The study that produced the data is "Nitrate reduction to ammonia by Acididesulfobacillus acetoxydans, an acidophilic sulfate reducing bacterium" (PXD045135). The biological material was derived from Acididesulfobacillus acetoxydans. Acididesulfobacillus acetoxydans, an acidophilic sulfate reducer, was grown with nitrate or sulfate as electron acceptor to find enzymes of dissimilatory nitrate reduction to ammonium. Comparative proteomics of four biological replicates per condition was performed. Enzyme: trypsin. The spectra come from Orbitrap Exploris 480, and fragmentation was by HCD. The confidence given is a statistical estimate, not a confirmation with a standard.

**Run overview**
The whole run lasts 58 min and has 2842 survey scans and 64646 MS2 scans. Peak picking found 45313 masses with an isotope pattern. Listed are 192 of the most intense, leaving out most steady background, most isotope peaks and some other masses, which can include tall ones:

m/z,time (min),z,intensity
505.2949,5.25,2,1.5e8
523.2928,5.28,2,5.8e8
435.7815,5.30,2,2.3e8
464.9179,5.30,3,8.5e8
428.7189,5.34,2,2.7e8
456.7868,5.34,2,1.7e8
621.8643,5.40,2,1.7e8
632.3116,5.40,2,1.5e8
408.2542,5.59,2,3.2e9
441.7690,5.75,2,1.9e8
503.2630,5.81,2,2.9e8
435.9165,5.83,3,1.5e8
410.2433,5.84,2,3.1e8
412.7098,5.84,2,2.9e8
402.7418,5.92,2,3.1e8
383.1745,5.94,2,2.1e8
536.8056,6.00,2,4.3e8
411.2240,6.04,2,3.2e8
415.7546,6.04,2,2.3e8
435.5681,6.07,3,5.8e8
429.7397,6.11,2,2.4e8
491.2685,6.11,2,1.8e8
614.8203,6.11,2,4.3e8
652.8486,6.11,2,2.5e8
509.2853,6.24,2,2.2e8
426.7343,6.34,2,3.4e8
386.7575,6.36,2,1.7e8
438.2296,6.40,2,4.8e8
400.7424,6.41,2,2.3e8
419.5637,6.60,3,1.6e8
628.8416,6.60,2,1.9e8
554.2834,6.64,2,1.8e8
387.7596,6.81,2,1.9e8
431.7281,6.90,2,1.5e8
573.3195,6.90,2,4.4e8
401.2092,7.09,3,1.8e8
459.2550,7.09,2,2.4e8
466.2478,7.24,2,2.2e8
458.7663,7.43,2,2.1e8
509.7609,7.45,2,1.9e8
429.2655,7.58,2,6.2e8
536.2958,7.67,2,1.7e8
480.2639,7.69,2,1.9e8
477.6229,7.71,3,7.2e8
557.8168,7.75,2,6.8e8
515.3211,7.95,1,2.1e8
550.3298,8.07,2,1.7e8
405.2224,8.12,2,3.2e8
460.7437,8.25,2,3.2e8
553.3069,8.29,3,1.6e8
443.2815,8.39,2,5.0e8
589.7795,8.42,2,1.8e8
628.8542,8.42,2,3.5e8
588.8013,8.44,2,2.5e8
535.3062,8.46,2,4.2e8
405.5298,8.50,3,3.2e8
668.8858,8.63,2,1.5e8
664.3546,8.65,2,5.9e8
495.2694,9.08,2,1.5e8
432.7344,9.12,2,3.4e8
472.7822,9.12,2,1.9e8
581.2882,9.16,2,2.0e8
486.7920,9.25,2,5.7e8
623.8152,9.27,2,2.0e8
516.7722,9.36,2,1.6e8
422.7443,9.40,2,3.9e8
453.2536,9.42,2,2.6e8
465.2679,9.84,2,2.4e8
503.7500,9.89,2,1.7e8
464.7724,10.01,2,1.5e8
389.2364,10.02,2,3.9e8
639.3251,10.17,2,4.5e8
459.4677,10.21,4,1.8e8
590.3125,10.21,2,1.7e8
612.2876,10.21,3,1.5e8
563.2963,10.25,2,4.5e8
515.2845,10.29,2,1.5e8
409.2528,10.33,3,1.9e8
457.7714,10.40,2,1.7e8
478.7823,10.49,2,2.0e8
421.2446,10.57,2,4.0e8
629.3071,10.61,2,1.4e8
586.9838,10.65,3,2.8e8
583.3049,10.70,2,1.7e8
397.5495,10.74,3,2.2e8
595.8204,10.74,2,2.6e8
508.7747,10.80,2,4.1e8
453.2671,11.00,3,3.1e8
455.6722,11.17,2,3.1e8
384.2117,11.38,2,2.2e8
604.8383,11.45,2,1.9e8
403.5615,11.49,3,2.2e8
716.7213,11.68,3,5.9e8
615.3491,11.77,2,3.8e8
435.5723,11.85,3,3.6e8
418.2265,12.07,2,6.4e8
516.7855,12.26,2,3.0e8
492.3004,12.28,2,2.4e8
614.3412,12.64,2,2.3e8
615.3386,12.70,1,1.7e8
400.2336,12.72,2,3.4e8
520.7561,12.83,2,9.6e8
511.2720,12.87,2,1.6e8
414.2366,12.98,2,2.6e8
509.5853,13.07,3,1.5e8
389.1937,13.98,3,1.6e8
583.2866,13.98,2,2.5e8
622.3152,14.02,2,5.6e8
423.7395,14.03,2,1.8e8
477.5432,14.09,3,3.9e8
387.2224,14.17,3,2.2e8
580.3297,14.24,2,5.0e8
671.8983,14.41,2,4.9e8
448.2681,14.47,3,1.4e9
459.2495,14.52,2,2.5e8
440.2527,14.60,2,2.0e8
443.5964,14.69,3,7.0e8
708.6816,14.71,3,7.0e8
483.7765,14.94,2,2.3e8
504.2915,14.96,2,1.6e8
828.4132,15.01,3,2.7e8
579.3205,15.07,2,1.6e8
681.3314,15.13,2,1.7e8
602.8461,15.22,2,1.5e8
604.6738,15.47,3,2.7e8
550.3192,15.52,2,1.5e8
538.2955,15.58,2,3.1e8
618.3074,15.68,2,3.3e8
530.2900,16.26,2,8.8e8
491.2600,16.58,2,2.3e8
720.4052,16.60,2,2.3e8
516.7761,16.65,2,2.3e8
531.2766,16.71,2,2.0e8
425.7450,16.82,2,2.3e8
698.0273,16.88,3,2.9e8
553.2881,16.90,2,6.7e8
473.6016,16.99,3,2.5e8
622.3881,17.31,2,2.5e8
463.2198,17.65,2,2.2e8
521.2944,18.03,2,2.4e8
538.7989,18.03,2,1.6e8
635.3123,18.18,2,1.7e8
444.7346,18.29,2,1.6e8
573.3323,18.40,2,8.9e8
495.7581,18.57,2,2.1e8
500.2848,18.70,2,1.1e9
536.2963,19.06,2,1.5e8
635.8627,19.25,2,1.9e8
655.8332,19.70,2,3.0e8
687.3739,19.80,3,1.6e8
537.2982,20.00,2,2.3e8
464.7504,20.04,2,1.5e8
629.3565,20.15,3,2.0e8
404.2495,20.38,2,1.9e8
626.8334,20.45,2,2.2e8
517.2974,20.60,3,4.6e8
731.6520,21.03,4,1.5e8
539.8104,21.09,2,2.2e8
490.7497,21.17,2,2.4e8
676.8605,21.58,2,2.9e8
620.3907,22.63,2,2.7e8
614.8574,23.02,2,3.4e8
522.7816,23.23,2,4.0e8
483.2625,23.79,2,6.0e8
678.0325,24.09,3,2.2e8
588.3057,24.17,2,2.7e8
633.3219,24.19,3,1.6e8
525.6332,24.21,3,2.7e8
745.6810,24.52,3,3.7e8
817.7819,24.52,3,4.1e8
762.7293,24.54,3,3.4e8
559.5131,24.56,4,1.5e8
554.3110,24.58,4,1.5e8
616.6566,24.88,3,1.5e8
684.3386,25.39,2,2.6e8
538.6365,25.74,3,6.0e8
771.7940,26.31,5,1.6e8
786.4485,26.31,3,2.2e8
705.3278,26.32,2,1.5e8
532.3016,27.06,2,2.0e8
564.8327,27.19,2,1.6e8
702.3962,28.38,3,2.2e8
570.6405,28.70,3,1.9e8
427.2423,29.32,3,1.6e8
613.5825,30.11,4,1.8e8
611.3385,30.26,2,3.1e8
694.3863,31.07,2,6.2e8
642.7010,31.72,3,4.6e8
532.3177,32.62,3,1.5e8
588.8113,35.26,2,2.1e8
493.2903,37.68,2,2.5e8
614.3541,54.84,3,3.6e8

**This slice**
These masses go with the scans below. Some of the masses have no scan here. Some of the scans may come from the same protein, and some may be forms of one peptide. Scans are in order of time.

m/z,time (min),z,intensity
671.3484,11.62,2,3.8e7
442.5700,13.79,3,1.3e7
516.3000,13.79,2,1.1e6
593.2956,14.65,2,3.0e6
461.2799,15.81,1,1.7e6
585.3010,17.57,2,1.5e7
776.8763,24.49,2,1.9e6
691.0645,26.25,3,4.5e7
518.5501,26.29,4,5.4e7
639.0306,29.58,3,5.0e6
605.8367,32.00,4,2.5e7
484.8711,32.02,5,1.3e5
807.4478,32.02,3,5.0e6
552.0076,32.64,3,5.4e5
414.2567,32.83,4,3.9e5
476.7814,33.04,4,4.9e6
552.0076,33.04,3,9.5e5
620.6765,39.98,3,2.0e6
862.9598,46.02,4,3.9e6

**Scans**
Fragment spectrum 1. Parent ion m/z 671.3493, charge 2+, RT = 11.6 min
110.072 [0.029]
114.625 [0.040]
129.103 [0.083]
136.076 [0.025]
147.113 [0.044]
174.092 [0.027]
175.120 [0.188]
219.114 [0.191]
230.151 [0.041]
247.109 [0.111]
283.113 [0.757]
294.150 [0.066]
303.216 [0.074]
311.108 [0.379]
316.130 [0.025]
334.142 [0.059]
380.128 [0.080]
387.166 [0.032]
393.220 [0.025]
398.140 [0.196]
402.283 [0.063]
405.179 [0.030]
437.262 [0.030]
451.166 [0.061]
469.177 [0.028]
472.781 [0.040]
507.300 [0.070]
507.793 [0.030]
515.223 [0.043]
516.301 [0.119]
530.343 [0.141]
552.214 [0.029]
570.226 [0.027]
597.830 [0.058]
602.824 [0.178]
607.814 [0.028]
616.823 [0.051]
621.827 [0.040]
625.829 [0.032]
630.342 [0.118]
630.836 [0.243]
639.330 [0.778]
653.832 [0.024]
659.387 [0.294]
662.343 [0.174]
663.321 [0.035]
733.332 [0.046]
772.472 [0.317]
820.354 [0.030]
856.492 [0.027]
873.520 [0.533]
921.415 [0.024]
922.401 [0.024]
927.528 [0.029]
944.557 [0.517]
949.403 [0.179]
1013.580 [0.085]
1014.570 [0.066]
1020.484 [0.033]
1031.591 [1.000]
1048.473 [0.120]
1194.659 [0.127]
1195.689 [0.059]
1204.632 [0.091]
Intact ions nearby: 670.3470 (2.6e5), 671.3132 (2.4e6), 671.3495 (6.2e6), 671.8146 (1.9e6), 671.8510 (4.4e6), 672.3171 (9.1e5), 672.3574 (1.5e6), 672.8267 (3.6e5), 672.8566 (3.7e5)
Top hit: M[Oxidation]YSATLEQVKR
Match confidence: high
From: Uncharacterized protein (DEACI_0572, A0A8S0VVP9)
Peak identities: {"y9": 1031.591, "a2": 283.113, "y7": 873.520, "y8": 944.557, "b2": 311.108, "y6": 772.472, "y5": 659.387, "b3": 398.140, "y1": 175.120, "p-18^2+": 662.343, "y4": 530.343, "y10": 1194.659, "y9^2+": 516.301, "b2-64": 247.109, "y9-18": 1013.580, "b3-18": 380.128, "y2": 303.216, "y9-17": 1014.570, "y3": 402.283, "b4-18": 451.166, "b3-64": 334.142, "y10^2+": 597.830, "y8^2+": 472.781, "y7^2+": 437.262, "b4-64": 405.179, "y8-17": 927.528, "b5-18": 552.214, "b4": 469.177, "b5": 570.226, "y7-17": 856.492, "immonium Y": 136.076, "b8-18": 922.401}
Probable second peptide in the scan: RQDDFASEVM[Oxidation]K/2 at m/z 671.31, with y1 147.113, y2 294.150, y3 393.220, b4 515.223, b6 733.332, b8 949.403, b9 1048.473

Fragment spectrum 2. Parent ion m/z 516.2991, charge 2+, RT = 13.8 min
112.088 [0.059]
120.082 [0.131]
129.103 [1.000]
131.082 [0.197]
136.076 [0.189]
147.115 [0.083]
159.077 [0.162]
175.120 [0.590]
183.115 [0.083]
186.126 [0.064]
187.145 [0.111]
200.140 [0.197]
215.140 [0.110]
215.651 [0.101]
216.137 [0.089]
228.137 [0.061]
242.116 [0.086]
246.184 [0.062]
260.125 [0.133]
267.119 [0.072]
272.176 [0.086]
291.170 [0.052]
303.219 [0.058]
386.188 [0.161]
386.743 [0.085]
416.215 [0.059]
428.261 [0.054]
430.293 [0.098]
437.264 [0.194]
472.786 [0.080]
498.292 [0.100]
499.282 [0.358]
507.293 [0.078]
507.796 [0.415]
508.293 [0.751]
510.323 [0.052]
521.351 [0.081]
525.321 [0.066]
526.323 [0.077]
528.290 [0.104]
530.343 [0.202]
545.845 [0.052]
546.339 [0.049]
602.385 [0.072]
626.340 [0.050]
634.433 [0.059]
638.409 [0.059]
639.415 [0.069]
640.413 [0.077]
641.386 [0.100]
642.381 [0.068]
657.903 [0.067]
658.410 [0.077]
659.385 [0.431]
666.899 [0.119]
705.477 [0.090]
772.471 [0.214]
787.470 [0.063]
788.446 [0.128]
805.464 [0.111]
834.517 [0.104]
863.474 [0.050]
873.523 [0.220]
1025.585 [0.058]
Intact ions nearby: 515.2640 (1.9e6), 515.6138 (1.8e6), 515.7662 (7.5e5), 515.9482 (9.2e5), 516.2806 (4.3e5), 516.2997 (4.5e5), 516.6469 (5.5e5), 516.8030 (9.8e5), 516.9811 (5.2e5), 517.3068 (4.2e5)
Against scan 1, this peptide measures about 310.10 Da lighter. Shared peaks include that scan's y1, y2, y4, y5, y6, y7, y7^2+ and y8^2+. Moved by the same mass: that scan's b4 to 159.077 (b2 here), b5 to 260.125 (b3 here).
Top hit: SATLEQVKR
Match confidence: high
From: Uncharacterized protein (DEACI_0572, A0A8S0VVP9)
Peak identities: {"y1": 175.120, "y5": 659.385, "y7": 873.523, "y6": 772.471, "y4": 530.343, "a2": 131.082, "y7^2+": 437.264, "b2": 159.077, "b3": 260.125, "b3-18": 242.116, "y6^2+": 386.743, "y8^2+": 472.786, "p-18^2+": 507.293, "immonium R-17": 112.088, "y2": 303.219, "y7-18^2+": 428.261}

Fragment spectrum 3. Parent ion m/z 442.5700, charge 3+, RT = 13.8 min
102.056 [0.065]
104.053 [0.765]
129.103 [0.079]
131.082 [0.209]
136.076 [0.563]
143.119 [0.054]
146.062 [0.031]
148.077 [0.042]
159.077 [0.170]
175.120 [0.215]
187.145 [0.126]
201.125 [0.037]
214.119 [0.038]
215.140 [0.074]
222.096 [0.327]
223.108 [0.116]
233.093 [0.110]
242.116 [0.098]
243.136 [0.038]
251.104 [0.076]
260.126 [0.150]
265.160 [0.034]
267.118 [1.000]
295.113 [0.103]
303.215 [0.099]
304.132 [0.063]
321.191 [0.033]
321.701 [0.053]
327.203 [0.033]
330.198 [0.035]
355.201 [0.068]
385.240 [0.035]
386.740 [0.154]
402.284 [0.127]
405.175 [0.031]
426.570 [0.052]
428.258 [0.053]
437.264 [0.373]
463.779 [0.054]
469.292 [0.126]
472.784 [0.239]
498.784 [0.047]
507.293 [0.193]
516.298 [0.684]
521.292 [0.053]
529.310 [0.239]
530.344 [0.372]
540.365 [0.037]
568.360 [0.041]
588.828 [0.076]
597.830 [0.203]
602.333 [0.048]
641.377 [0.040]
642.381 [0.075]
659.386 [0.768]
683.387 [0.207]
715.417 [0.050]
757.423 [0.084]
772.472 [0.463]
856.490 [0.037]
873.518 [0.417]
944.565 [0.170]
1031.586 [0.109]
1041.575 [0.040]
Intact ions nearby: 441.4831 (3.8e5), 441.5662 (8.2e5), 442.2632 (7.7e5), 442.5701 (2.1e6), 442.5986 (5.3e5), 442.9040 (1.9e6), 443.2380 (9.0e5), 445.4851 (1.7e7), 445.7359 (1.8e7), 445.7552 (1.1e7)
Relative to scan 1, this peptide measures about 16.00 Da lighter. Shared peaks include scan 1's y6, y7, y7^2+, y8, y8^2+, y9, y9^2+ and y10^2+. Moved by the same mass: that scan's b2 to 295.113.
Top hit: MYSATLEQVKR
Match confidence: high
From: Uncharacterized protein (DEACI_0572, A0A8S0VVP9)
Peak identities: {"a2": 267.118, "y5": 659.386, "immonium M": 104.053, "y9^2+": 516.298, "immonium Y": 136.076, "y6": 772.472, "y7": 873.518, "y7^2+": 437.264, "y4": 530.344, "y8^2+": 472.784, "y1": 175.120, "internal-SA-28": 131.082, "y10^2+": 597.830, "y9-18^2+": 507.293, "internal-SA": 159.077, "y8": 944.565, "y6^2+": 386.740, "internal-SAT": 260.126, "y3": 402.284, "internal-TL-28": 187.145, "internal-YS-28": 223.108, "internal-YS-18": 233.093, "y9": 1031.586, "b2": 295.113, "y2": 303.215, "internal-SAT-18": 242.116, "y10-18^2+": 588.828, "internal-YS": 251.104, "internal-TL": 215.140, "immonium E": 102.056, "y8-18^2+": 463.779, "y7-18^2+": 428.258, "y5-18": 641.377, "internal-LE": 243.136, "y7-17": 856.490, "y5^2+": 330.198, "y5-18^2+": 321.191}

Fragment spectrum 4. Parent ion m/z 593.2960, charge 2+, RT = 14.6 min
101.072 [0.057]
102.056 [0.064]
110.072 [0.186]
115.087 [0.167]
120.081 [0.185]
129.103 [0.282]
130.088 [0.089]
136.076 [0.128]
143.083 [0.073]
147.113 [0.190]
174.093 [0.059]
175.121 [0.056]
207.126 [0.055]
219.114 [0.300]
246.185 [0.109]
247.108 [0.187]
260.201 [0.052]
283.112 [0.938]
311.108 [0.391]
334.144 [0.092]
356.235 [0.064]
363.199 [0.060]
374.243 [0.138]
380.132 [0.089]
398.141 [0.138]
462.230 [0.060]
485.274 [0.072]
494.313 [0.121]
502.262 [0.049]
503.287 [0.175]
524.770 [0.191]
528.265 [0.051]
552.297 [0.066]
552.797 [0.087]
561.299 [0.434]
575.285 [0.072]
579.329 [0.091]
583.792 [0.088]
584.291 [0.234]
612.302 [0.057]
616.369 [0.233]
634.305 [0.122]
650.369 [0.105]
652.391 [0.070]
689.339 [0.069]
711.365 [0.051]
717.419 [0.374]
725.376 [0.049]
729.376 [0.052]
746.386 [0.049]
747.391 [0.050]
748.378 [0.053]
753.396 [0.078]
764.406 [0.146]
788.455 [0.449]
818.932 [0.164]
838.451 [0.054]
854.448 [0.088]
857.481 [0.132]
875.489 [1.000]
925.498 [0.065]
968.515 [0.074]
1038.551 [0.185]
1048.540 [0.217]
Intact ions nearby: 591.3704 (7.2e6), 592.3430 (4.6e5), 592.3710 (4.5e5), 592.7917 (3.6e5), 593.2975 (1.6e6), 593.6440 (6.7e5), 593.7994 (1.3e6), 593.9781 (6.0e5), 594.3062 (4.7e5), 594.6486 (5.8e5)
Compared with scan 1, the neutral mass is about 156.11 Da lighter. The peaks in common include scan 1's b2 and b3. Moved by the same mass: scan 1's y2 to 147.113 (y1 here), y4 to 374.243 (y3 here), y5 to 503.287 (y4 here), y6 to 616.369 (y5 here), y7 to 717.419 (y6 here).
Top hit: M[Oxidation]YSATLEQVK
Match confidence: high
From: Uncharacterized protein (DEACI_0572, A0A8S0VVP9)
Peak identities: {"y8": 875.489, "a2": 283.112, "y7": 788.455, "p-64^2+": 561.299, "b2": 311.108, "y6": 717.419, "y1-18": 129.103, "p-18^2+": 584.291, "y5": 616.369, "y1": 147.113, "b2-64": 247.108, "y9": 1038.551, "y4": 503.287, "y3": 374.243, "b3": 398.141, "y8-18": 857.481, "immonium Y": 136.076, "y2": 246.185, "b3-64": 334.144, "y1-17": 130.088, "b3-18": 380.132, "y4-18": 485.274, "immonium E": 102.056, "immonium Q": 101.072}

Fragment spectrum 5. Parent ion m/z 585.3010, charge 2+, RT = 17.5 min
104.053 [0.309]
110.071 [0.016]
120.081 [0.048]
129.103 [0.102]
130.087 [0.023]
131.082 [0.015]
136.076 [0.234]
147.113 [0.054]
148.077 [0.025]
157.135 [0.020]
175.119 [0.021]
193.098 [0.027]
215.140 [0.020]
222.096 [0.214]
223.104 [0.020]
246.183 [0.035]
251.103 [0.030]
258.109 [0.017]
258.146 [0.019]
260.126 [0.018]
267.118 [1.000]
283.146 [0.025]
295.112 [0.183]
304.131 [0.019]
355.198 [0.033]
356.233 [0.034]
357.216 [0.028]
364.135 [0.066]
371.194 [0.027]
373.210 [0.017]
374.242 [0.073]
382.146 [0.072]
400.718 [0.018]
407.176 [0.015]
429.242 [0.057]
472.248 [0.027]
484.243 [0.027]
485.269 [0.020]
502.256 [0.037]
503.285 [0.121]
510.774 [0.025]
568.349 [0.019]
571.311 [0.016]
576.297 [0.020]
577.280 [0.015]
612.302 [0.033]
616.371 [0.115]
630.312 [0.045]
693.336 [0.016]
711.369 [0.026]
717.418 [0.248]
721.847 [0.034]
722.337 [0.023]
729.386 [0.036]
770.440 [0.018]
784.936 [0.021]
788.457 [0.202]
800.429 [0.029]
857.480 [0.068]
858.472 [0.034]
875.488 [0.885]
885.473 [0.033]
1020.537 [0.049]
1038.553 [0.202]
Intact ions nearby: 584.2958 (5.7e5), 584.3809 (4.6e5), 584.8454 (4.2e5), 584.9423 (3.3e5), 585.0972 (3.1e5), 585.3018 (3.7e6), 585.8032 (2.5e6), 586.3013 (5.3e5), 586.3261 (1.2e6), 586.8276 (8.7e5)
Relative to scan 4, this peptide measures about 15.99 Da lighter. Shared peaks include scan 4's y2, y3, y4, y5, y6, y7, y8 and y9. Moved by the same mass: that scan's b2 to 295.112, b3 to 382.146.
Top hit: MYSATLEQVK
Match confidence: high
From: Uncharacterized protein (DEACI_0572, A0A8S0VVP9)
Peak identities: {"a2": 267.118, "y8": 875.488, "immonium M": 104.053, "y6": 717.418, "immonium Y": 136.076, "y9": 1038.553, "y7": 788.457, "b2": 295.112, "y4": 503.285, "y5": 616.371, "y1-18": 129.103, "y3": 374.242, "b3": 382.146, "y8-18": 857.480, "b3-18": 364.135, "y8-18^2+": 429.242, "y1": 147.113, "y9-18": 1020.537, "y2": 246.183, "y3-18": 356.233, "internal-YS": 251.103, "y3-17": 357.216, "internal-LEQ": 371.194, "y9-18^2+": 510.774, "y1-17": 130.087, "internal-TL": 215.140, "p-18^2+": 576.297, "y7-18": 770.440, "internal-SAT": 260.126, "internal-EQ": 258.109, "internal-SATL": 373.210}

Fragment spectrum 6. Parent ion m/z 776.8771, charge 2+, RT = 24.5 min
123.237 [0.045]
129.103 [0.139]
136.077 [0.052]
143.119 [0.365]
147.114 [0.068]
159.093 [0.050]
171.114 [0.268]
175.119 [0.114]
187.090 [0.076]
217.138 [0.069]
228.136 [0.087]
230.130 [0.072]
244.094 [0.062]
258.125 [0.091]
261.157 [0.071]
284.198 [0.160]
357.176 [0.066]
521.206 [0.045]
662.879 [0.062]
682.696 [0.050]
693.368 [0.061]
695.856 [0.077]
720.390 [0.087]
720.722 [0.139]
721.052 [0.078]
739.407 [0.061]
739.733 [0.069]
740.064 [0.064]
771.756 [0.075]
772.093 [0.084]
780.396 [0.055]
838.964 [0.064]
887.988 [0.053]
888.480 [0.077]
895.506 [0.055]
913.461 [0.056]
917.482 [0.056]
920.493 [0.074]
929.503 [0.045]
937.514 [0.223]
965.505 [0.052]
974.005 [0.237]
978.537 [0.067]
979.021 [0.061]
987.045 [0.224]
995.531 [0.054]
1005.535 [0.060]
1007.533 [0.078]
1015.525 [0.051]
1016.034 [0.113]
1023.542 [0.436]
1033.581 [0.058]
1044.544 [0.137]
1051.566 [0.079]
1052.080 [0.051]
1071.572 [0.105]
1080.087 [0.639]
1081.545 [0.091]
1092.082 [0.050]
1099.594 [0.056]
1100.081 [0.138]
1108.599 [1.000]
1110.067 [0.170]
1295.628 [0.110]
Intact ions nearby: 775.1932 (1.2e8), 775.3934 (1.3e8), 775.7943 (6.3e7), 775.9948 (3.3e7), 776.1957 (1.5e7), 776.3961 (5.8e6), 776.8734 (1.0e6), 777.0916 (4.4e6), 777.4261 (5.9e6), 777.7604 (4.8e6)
Top hit: AWSNSNLQQEFTK
Match confidence: fairly high
From: Uncharacterized protein (DEACI_0572, A0A8S0VVP9)
Peak identities: {"y1-18": 129.103, "y11": 1295.628, "b2": 258.125, "a2": 230.130, "y1": 147.114, "y6": 780.396, "immonium W": 159.093}

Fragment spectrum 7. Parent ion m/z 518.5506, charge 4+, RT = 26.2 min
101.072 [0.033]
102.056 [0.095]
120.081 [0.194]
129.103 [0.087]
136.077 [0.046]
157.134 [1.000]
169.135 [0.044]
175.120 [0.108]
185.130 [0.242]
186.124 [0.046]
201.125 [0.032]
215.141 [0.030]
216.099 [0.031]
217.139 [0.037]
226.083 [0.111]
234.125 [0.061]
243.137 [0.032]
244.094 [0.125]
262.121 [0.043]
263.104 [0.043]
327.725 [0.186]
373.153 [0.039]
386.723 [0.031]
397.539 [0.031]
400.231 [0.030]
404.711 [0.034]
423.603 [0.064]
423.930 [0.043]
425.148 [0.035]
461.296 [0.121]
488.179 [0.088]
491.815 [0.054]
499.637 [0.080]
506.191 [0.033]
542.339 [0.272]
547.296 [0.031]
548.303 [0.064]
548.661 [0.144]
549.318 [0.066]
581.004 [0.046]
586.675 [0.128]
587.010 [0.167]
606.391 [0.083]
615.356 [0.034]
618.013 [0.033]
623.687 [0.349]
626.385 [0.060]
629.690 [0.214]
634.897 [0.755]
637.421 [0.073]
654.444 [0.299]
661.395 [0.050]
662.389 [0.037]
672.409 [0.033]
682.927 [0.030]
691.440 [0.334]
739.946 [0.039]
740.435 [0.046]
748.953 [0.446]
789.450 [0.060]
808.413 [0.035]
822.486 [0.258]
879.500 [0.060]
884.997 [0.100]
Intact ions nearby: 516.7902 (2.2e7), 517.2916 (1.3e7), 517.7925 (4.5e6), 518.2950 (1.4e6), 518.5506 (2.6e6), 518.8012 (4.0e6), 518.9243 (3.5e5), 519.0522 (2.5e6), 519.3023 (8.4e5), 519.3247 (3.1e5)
Top hit: AIENFDIGKTNTIPLIRR
Match confidence: high
From: Uncharacterized protein (DEACI_0572, A0A8S0VVP9)
Peak identities: {"a2": 157.134, "y11^2+": 634.897, "y13^2+": 748.953, "y12^2+": 691.440, "y5": 654.444, "y9^2+": 542.339, "y14^2+": 822.486, "b2": 185.130, "y16^3+": 629.690, "immonium F": 120.081, "y5^2+": 327.725, "y15^3+ isotope": 587.010, "y14^3+": 548.661, "y15^3+": 586.675, "internal-EN": 244.094, "y12^3+": 461.296, "internal-EN-18": 226.083, "y1": 175.120, "immonium E": 102.056, "y10^2+": 606.391, "y13^3+": 499.637, "y5-17": 637.421, "y11^3+": 423.603, "internal-NF-28": 234.125, "y11-17^2+": 626.385, "y8^2+": 491.815, "internal-GK": 186.124, "y13-17^2+": 740.435, "internal-FD": 263.104, "internal-NF": 262.121, "y13-18^2+": 739.946, "internal-ENFD": 506.191, "internal-IE": 243.137, "internal-TN": 216.099, "internal-TI": 215.141, "y12-17^2+": 682.927}

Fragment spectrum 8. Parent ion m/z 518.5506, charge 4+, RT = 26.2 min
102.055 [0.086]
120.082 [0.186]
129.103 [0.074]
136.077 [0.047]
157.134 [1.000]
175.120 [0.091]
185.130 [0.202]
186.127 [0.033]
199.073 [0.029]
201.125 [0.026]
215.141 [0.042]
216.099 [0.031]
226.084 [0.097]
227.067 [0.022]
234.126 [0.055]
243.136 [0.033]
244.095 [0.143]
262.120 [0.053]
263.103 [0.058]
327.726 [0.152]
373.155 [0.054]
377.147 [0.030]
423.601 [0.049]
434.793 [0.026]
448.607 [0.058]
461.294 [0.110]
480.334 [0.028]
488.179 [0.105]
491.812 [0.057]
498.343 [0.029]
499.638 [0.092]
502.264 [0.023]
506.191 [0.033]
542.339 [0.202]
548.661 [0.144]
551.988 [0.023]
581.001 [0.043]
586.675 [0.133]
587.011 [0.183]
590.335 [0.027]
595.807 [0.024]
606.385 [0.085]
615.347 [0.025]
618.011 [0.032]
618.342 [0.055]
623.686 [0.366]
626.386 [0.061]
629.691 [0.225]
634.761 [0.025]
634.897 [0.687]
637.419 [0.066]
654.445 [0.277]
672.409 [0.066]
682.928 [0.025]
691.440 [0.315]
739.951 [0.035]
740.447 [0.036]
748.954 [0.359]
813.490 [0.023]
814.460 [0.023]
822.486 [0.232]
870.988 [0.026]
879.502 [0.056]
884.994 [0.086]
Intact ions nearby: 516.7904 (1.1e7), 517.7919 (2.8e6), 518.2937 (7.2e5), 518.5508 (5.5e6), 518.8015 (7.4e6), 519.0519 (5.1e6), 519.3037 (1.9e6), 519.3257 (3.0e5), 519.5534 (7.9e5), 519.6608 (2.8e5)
Same precursor as scan 7 and at about the same time. Recurring here: that scan's y12^2+, y12^3+, y13^2+, y13^3+, y14^2+, y14^3+, y15^3+ and y16^3+.
Top hit: AIENFDIGKTNTIPLIRR
Match confidence: high
From: Uncharacterized protein (DEACI_0572, A0A8S0VVP9)
Peak identities: {"a2": 157.134, "y11^2+": 634.897, "y13^2+": 748.954, "y12^2+": 691.440, "y5": 654.445, "y14^2+": 822.486, "y16^3+": 629.691, "b2": 185.130, "y9^2+": 542.339, "immonium F": 120.082, "y15^3+ isotope": 587.011, "y5^2+": 327.726, "y14^3+": 548.661, "internal-EN": 244.095, "y15^3+": 586.675, "y12^3+": 461.294, "internal-EN-18": 226.084, "y13^3+": 499.638, "y1": 175.120, "immonium E": 102.055, "y10^2+": 606.385, "y5-17": 637.419, "y11-17^2+": 626.386, "internal-FD": 263.103, "y8^2+": 491.812, "y15^2+": 879.502, "internal-NF-28": 234.126, "internal-NF": 262.120, "y11^3+": 423.601, "internal-TI": 215.141, "y13-17^2+": 740.447, "y13-18^2+": 739.951, "internal-GK": 186.127, "internal-ENFD": 506.191, "internal-IE": 243.136, "internal-TN": 216.099, "internal-NFD": 377.147, "internal-PLIR": 480.334, "b16^2+": 870.988, "y7^2+": 434.793, "y12-17^2+": 682.928, "y14-18^2+": 813.490}

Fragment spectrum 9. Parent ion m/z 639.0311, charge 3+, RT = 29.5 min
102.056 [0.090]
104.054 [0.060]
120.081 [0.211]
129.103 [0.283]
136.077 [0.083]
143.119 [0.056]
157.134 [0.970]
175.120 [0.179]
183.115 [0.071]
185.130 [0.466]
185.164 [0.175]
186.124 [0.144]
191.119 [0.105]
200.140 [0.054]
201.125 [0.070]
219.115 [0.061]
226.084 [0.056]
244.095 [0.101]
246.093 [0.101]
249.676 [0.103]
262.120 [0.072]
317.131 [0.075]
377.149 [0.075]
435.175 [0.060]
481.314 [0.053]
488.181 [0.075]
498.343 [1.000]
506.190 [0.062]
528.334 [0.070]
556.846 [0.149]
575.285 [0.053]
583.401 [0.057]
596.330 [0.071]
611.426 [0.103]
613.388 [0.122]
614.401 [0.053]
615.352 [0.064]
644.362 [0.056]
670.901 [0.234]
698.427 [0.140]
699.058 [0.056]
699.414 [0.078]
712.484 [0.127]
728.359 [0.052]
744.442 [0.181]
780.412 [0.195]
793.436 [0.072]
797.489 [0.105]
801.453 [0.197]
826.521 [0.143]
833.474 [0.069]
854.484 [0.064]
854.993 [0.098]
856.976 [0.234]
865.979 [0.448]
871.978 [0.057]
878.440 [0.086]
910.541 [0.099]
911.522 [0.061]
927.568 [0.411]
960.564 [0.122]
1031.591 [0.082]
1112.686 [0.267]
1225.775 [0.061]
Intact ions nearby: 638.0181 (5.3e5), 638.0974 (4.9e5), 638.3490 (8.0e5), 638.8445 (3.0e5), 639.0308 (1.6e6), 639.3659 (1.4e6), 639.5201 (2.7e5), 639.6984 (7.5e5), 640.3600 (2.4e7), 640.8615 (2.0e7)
Against scan 7, this peptide measures about 156.10 Da lighter. Shared peaks include that scan's b2 and y1. Shifted by that mass, divided by the ion's charge: that scan's y5 to 498.343 (y4 here), y5^2+ to 249.676 (y4^2+ here), y10^2+ to 528.334 (y9^2+ here), y11^2+ to 556.846 (y10^2+ here), y12^2+ to 613.388 (y11^2+ here).
Top hit: AIENFDIGKTNTIPLIR
Match confidence: high
From: Uncharacterized protein (DEACI_0572, A0A8S0VVP9)
Peak identities: {"y4": 498.343, "a2": 157.134, "b2": 185.130, "y15^2+": 865.979, "y8": 927.568, "y10": 1112.686, "y15-18^2+": 856.976, "y12^2+": 670.901, "immonium F": 120.081, "y14^2+": 801.453, "y13^2+": 744.442, "y1": 175.120, "y10^2+": 556.846, "internal-GK": 186.124, "y7": 826.521, "y11^2+": 613.388, "y5": 611.426, "y4^2+": 249.676, "internal-EN": 244.095, "y8-17": 910.541, "immonium E": 102.056, "internal-NFD": 377.149, "internal-NF": 262.120, "y9^2+": 528.334, "y16^3+": 615.352, "internal-ENFD": 506.190, "y11": 1225.775, "internal-EN-18": 226.084, "b5": 575.285, "y4-17": 481.314}
Probable second peptide in the scan: MNAYVDVVIPR/2 at m/z 638.84, with b2 246.093, b3 317.131, y6 698.427, y7 797.489, y8 960.564, y9 1031.591

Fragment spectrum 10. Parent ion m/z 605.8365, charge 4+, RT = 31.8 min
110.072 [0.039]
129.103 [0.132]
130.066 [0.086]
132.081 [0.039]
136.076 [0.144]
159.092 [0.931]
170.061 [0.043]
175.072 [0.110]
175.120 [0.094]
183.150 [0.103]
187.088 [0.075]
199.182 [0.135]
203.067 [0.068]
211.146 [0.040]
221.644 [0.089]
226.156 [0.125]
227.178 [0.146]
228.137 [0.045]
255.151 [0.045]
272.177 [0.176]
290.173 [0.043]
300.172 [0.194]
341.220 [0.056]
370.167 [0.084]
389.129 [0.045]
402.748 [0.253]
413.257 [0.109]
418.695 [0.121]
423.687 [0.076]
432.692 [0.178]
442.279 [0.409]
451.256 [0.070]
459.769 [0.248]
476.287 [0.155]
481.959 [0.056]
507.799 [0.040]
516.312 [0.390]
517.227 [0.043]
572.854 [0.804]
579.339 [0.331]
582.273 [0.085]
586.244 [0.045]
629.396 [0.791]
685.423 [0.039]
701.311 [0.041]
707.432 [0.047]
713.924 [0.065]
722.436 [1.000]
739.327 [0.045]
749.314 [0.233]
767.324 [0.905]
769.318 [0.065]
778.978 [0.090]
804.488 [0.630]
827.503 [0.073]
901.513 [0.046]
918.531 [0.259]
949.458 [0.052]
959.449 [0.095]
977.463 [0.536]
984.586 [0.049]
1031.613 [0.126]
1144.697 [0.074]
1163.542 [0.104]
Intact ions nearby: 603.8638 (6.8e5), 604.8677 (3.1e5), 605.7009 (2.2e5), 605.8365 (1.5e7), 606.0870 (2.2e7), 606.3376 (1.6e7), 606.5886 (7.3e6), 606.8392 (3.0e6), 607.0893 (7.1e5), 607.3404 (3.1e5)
Top hit: DSGEKSYPIWLLLNPKHPAVR
Match confidence: high
From: Uncharacterized protein (DEACI_0572, A0A8S0VVP9)
Peak identities: {"y12^2+": 722.436, "immonium W": 159.092, "b7": 767.324, "y10^2+": 572.854, "y11^2+": 629.396, "y7": 804.488, "b9": 977.463, "y4": 442.279, "y9^2+": 516.312, "y5": 579.339, "y8": 918.531, "y7^2+": 402.748, "y8^2+": 459.769, "b7-18": 749.314, "internal-IW": 300.172, "b8^2+": 432.692, "internal-IW-28": 272.177, "internal-LL": 227.178, "immonium Y": 136.076, "internal-LL-28": 199.182, "y9": 1031.613, "internal-PK": 226.156, "a2": 175.072, "internal-IWL": 413.257, "b10": 1163.542, "internal-PI-28": 183.150, "b9-18": 959.449, "y1": 175.120, "y13^2+": 778.978, "y4^2+": 221.644, "b10^2+": 582.273, "b8-18^2+": 423.687, "y10": 1144.697, "y14^2+": 827.503, "y8-17^2+": 451.256, "b2": 203.067, "y12-17^2+": 713.924, "internal-LLN": 341.220, "y12^3+": 481.959, "y6": 707.432, "b6-18": 586.244, "internal-LN": 228.137, "a7": 739.327, "b4": 389.129, "y5^2+": 290.173, "b5": 517.227, "y9-17^2+": 507.799, "internal-PI": 211.146, "immonium H": 110.072}

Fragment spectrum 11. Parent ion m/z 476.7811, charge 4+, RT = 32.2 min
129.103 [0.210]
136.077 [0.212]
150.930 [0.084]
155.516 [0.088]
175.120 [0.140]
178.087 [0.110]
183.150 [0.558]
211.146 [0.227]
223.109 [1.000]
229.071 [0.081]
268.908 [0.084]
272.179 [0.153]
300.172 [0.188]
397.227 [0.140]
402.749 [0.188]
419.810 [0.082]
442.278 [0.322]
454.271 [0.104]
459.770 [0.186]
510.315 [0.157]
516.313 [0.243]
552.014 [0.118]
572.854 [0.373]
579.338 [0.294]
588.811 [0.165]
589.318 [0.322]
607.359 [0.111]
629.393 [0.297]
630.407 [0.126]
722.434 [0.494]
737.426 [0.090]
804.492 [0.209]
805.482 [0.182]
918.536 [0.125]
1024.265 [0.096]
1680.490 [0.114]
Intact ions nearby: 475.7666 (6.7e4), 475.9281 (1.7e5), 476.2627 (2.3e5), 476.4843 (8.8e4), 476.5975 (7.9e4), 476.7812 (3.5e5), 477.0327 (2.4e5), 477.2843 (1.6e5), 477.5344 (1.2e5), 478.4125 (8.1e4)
Relative to scan 10, this peptide measures about 516.22 Da lighter. Recurring here: that scan's y7, y7^2+, y8, y8^2+, y9^2+, y10^2+, y11^2+ and y12^2+.
Top hit: SYPIWLLLNPKHPAVR
Match confidence: high
From: Uncharacterized protein (DEACI_0572, A0A8S0VVP9)
Peak identities: {"a2": 223.109, "internal-PI-28": 183.150, "y12^2+": 722.434, "y10^2+": 572.854, "y4": 442.278, "y11^2+": 629.393, "y5": 579.338, "y9^2+": 516.313, "internal-PI": 211.146, "immonium Y": 136.077, "y7": 804.492, "internal-IW": 300.172, "y7^2+": 402.749, "y8^2+": 459.770, "internal-IW-28": 272.179, "y1": 175.120, "internal-PIW": 397.227, "y8": 918.536, "y14^3+": 552.014}

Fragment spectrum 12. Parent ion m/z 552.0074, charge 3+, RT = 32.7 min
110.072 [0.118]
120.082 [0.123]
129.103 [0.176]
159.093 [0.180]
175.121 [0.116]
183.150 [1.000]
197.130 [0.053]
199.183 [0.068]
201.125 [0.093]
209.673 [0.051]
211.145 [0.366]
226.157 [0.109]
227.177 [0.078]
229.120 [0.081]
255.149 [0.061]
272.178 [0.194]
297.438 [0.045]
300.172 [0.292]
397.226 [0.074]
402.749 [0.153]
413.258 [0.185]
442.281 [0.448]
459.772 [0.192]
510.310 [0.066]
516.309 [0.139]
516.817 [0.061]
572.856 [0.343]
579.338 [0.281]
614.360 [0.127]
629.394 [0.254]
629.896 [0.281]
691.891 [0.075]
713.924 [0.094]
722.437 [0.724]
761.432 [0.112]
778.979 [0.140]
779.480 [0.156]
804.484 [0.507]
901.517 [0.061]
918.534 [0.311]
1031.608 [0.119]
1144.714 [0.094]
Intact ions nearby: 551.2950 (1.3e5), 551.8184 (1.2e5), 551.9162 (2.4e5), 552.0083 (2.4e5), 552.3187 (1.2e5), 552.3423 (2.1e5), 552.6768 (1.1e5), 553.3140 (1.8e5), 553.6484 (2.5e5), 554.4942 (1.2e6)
Compared with scan 11, this peptide measures about 250.09 Da lighter. The peaks in common include that scan's y7, y7^2+, y8, y8^2+, y9^2+, y10^2+, y11^2+ and y12^2+.
Top hit: PIWLLLNPKHPAVR
Match confidence: high
From: Uncharacterized protein (DEACI_0572, A0A8S0VVP9)
Peak identities: {"a2": 183.150, "y12^2+": 722.437, "y7": 804.484, "y4": 442.281, "b2": 211.145, "y10^2+": 572.856, "y8": 918.534, "internal-IW": 300.172, "y5": 579.338, "y11^2+ isotope": 629.896, "y11^2+": 629.394, "internal-IW-28": 272.178, "y8^2+": 459.772, "internal-IWL": 413.258, "immonium W": 159.093, "y13^2+ isotope": 779.480, "y7^2+": 402.749, "y13^2+": 778.979, "y9^2+": 516.309, "y9": 1031.608, "immonium H": 110.072, "y1": 175.121, "internal-PK": 226.157, "y10": 1144.714, "y12-17^2+": 713.924, "internal-LL": 227.177, "b3": 397.226, "internal-LL-28": 199.183, "b4": 510.310, "y8-17": 901.517}

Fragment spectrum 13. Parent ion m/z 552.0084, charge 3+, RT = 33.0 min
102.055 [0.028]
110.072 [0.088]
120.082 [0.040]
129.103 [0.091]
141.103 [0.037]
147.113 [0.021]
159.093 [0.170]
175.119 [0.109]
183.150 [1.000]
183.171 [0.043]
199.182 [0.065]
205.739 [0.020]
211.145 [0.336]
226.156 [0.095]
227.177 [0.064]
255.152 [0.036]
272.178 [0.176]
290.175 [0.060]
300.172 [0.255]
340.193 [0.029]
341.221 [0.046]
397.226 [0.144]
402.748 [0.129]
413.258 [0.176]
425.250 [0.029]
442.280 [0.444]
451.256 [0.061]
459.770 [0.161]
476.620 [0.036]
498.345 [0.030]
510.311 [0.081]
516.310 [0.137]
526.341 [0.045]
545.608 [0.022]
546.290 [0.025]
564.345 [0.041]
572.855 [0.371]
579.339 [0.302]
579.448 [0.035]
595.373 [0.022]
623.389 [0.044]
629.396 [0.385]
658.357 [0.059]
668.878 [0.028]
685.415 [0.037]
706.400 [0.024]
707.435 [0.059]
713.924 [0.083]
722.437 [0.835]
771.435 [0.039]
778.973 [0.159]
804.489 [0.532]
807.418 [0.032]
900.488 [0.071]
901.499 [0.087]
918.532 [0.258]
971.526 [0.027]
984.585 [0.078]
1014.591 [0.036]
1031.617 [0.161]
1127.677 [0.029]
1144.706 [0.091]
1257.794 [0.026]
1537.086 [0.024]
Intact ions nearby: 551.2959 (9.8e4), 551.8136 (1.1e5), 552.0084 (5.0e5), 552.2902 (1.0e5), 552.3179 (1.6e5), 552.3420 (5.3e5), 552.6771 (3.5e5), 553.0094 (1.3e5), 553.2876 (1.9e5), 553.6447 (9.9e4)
Same precursor as scan 12 and at about the same time. The peaks in common include scan 12's y8^2+, y9, y9^2+, y10, y10^2+, y11^2+, y12^2+ and y13^2+.
Top hit: PIWLLLNPKHPAVR
Match confidence: high
From: Uncharacterized protein (DEACI_0572, A0A8S0VVP9)
Peak identities: {"a2": 183.150, "y12^2+": 722.437, "y7": 804.489, "y4": 442.280, "y11^2+": 629.396, "y10^2+": 572.855, "b2": 211.145, "y5": 579.339, "y8": 918.532, "internal-IW": 300.172, "internal-IWL": 413.258, "internal-IW-28": 272.178, "immonium W": 159.093, "y9": 1031.617, "y8^2+": 459.770, "y13^2+": 778.973, "b3": 397.226, "y9^2+": 516.310, "y7^2+": 402.748, "y1": 175.119, "internal-PK": 226.156, "y10": 1144.706, "immonium H": 110.072, "y8-17": 901.499, "y12-17^2+": 713.924, "b4": 510.311, "internal-LL-28": 199.182, "internal-LL": 227.177, "y8-17^2+": 451.256, "y5^2+": 290.175, "y6": 707.435, "internal-LLN": 341.221, "internal-IWLL": 526.341, "b5": 623.389, "y10-17^2+": 564.345, "y9-17": 1014.591, "y10-17": 1127.677, "y4-17": 425.250, "y11": 1257.794}

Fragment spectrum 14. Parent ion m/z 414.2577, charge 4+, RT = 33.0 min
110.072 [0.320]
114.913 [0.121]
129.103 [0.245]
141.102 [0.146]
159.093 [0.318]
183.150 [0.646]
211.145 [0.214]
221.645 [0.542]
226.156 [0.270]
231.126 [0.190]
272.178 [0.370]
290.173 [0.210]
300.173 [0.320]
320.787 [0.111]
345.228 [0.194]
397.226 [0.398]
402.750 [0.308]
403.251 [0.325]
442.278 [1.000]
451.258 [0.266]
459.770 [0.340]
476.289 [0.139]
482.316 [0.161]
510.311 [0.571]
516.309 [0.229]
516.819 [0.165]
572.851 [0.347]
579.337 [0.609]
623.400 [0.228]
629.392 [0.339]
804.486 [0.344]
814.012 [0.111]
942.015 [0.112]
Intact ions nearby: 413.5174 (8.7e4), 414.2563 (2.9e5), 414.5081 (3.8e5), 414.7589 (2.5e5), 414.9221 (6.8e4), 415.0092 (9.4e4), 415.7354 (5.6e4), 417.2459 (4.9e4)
The same neutral mass as scan 12, in a different charge state and at about the same time. Shared peaks include that scan's y4, y5, y7, y7^2+, y8^2+, y9^2+, y10^2+ and y11^2+.
Top hit: PIWLLLNPKHPAVR
Match confidence: high
From: Uncharacterized protein (DEACI_0572, A0A8S0VVP9)
Peak identities: {"y4": 442.278, "a2": 183.150, "y5": 579.337, "b4": 510.311, "y4^2+": 221.645, "b3": 397.226, "internal-IW-28": 272.178, "y10^2+": 572.851, "y7": 804.486, "y8^2+": 459.770, "y11^2+": 629.392, "immonium H": 110.072, "internal-IW": 300.173, "immonium W": 159.093, "y7^2+": 402.750, "internal-PK": 226.156, "y8-17^2+": 451.258, "y9^2+": 516.309, "b5": 623.400, "b2": 211.145, "y5^2+": 290.173, "y3": 345.228, "a4": 482.316}

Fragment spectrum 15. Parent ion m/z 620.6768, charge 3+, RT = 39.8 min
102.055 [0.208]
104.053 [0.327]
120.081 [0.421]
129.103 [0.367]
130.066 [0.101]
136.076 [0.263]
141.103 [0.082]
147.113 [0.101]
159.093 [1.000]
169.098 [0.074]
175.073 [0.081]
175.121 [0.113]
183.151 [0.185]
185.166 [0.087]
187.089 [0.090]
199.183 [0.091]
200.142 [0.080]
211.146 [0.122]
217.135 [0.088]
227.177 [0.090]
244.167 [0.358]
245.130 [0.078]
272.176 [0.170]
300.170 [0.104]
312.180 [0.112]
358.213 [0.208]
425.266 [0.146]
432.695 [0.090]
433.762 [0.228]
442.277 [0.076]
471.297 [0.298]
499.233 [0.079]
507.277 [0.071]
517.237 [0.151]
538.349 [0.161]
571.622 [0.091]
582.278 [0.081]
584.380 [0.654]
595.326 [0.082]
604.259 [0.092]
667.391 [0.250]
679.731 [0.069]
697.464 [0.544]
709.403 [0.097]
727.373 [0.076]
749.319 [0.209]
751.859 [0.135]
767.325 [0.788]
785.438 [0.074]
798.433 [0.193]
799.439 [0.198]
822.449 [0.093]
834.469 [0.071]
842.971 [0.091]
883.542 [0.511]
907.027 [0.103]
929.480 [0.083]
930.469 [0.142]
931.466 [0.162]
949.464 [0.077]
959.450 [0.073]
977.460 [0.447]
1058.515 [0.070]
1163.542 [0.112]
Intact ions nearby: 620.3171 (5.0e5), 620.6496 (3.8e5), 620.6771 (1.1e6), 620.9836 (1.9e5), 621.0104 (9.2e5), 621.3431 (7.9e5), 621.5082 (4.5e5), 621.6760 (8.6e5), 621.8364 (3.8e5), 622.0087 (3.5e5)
Against scan 10, this peptide measures about 560.31 Da lighter. Shared peaks include that scan's b7, b8^2+, b9, b10 and b10^2+. Shifted by that mass, divided by the ion's charge: that scan's y8 to 358.213 (y3 here), y9 to 471.297 (y4 here), y10 to 584.380 (y5 here), y12^2+ to 442.277 (y7^2+ here).
Top hit: DSGEKSYPIWLLLNPK
Match confidence: fairly high
From: Uncharacterized protein (DEACI_0572, A0A8S0VVP9)
Peak identities: {"immonium W": 159.093, "b7": 767.325, "y5": 584.380, "y6": 697.464, "y7": 883.542, "b9": 977.460, "y1-18": 129.103, "y2": 244.167, "y4": 471.297, "immonium Y": 136.076, "y7-17^2+": 433.762, "b7-18": 749.319, "immonium E": 102.055, "y3": 358.213, "internal-PI-28": 183.151, "internal-IW-28": 272.176, "internal-PI": 211.146, "b10": 1163.542, "internal-IW": 300.170, "y1": 147.113, "b6": 604.259, "internal-LL-28": 199.183, "internal-LL": 227.177, "b8^2+": 432.695, "a2": 175.073, "b10^2+": 582.278, "a9": 949.464, "y7^2+": 442.277, "b9-18": 959.450}
Probable second peptide in the scan: FPLLSDQEMMELLHR/3 at m/z 620.32, with y1 175.121, b2 245.130, y2 312.180, y3 425.266, y4 538.349, y5 667.391, y6 798.433, y7 929.480, y8 1058.515

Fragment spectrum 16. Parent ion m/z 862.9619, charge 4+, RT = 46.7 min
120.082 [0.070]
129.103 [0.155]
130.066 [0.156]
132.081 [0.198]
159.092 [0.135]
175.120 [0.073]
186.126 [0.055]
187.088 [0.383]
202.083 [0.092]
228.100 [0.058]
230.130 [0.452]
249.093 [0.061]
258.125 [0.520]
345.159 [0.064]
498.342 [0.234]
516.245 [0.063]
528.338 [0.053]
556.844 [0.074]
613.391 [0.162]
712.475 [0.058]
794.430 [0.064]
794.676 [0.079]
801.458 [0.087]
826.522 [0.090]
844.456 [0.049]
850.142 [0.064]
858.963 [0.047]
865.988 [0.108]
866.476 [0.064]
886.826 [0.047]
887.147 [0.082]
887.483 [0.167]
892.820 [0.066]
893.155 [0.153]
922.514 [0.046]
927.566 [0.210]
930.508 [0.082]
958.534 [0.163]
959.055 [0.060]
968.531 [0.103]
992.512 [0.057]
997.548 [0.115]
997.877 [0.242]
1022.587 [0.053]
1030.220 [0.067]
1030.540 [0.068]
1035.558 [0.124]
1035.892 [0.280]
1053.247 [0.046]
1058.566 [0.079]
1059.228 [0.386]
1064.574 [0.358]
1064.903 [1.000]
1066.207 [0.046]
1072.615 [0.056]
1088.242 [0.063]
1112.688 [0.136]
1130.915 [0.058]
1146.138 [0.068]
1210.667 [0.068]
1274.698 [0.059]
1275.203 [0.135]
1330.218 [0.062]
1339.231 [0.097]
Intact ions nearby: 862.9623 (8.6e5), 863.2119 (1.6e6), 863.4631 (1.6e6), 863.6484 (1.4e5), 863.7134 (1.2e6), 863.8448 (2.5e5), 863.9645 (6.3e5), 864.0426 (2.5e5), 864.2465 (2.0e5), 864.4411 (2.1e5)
Against scan 9, this peptide measures about 1533.75 Da heavier. Recurring here: that scan's y7, y8, y9^2+, y10, y10^2+, y11^2+, y14^2+ and y15^2+.
Top hit: AWSNSNLQQEFTKAIENFDIGKTNTIPLIR
Match confidence: high
From: Uncharacterized protein (DEACI_0572, A0A8S0VVP9)
Peak identities: {"y28^3+ isotope": 1064.903, "b2": 258.125, "a2": 230.130, "y28^3+": 1064.574, "y27^3+ isotope": 1035.892, "y26^3+ isotope": 997.877, "y4": 498.342, "y8": 927.566, "y11^2+": 613.391, "y23^3+ isotope": 893.155, "y10": 1112.688, "immonium W": 159.092, "y22^2+ isotope": 1275.203, "y27^3+": 1035.558, "y26^3+": 997.548, "y15^2+": 865.988, "y25^3+": 968.531, "internal-SN": 202.083, "y7": 826.522, "y14^2+": 801.458, "y24^3+": 930.508, "y10^2+": 556.844, "y1": 175.120, "immonium F": 120.082, "y21^2+": 1210.667, "y20^2+": 1146.138, "y23^3+": 892.820, "y22^3+": 850.142, "b3": 345.159, "y23-17^2+": 1330.218, "y22^2+": 1274.698, "y6": 712.475, "y19^2+": 1072.615, "internal-GK": 186.126, "y9^2+": 528.338, "y16^2+": 922.514}

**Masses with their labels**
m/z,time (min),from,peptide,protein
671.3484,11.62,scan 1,M[Oxidation]YSATLEQVKR,Uncharacterized protein (A0A8S0VVP9)
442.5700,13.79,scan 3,MYSATLEQVKR,Uncharacterized protein (A0A8S0VVP9)
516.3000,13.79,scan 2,SATLEQVKR,Uncharacterized protein (A0A8S0VVP9)
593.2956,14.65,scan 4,M[Oxidation]YSATLEQVK,Uncharacterized protein (A0A8S0VVP9)
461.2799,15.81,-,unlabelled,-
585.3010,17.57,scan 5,MYSATLEQVK,Uncharacterized protein (A0A8S0VVP9)
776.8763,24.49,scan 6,AWSNSNLQQEFTK,Uncharacterized protein (A0A8S0VVP9)
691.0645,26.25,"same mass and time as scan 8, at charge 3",AIENFDIGKTNTIPLIRR,Uncharacterized protein (A0A8S0VVP9)
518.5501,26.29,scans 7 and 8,AIENFDIGKTNTIPLIRR,Uncharacterized protein (A0A8S0VVP9)
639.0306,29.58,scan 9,AIENFDIGKTNTIPLIR,Uncharacterized protein (A0A8S0VVP9)
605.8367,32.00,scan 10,DSGEKSYPIWLLLNPKHPAVR,Uncharacterized protein (A0A8S0VVP9)
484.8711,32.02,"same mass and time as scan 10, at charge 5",DSGEKSYPIWLLLNPKHPAVR,Uncharacterized protein (A0A8S0VVP9)
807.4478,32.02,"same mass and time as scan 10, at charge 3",DSGEKSYPIWLLLNPKHPAVR,Uncharacterized protein (A0A8S0VVP9)
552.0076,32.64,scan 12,PIWLLLNPKHPAVR,Uncharacterized protein (A0A8S0VVP9)
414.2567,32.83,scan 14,PIWLLLNPKHPAVR,Uncharacterized protein (A0A8S0VVP9)
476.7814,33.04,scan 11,SYPIWLLLNPKHPAVR,Uncharacterized protein (A0A8S0VVP9)
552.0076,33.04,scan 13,PIWLLLNPKHPAVR,Uncharacterized protein (A0A8S0VVP9)
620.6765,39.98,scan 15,DSGEKSYPIWLLLNPK,Uncharacterized protein (A0A8S0VVP9)
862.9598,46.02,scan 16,AWSNSNLQQEFTKAIENFDIGKTNTIPLIR,Uncharacterized protein (A0A8S0VVP9)

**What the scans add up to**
- Scans 1, 2, 3, 4, 5, 6, 7, 8, 9, 10, 11, 12, 13, 14, 15 and 16: 11 peptides of Uncharacterized protein (DEACI_0572, A0A8S0VVP9). These scans cover residues 1-32 and 127-157 of its 203 residues.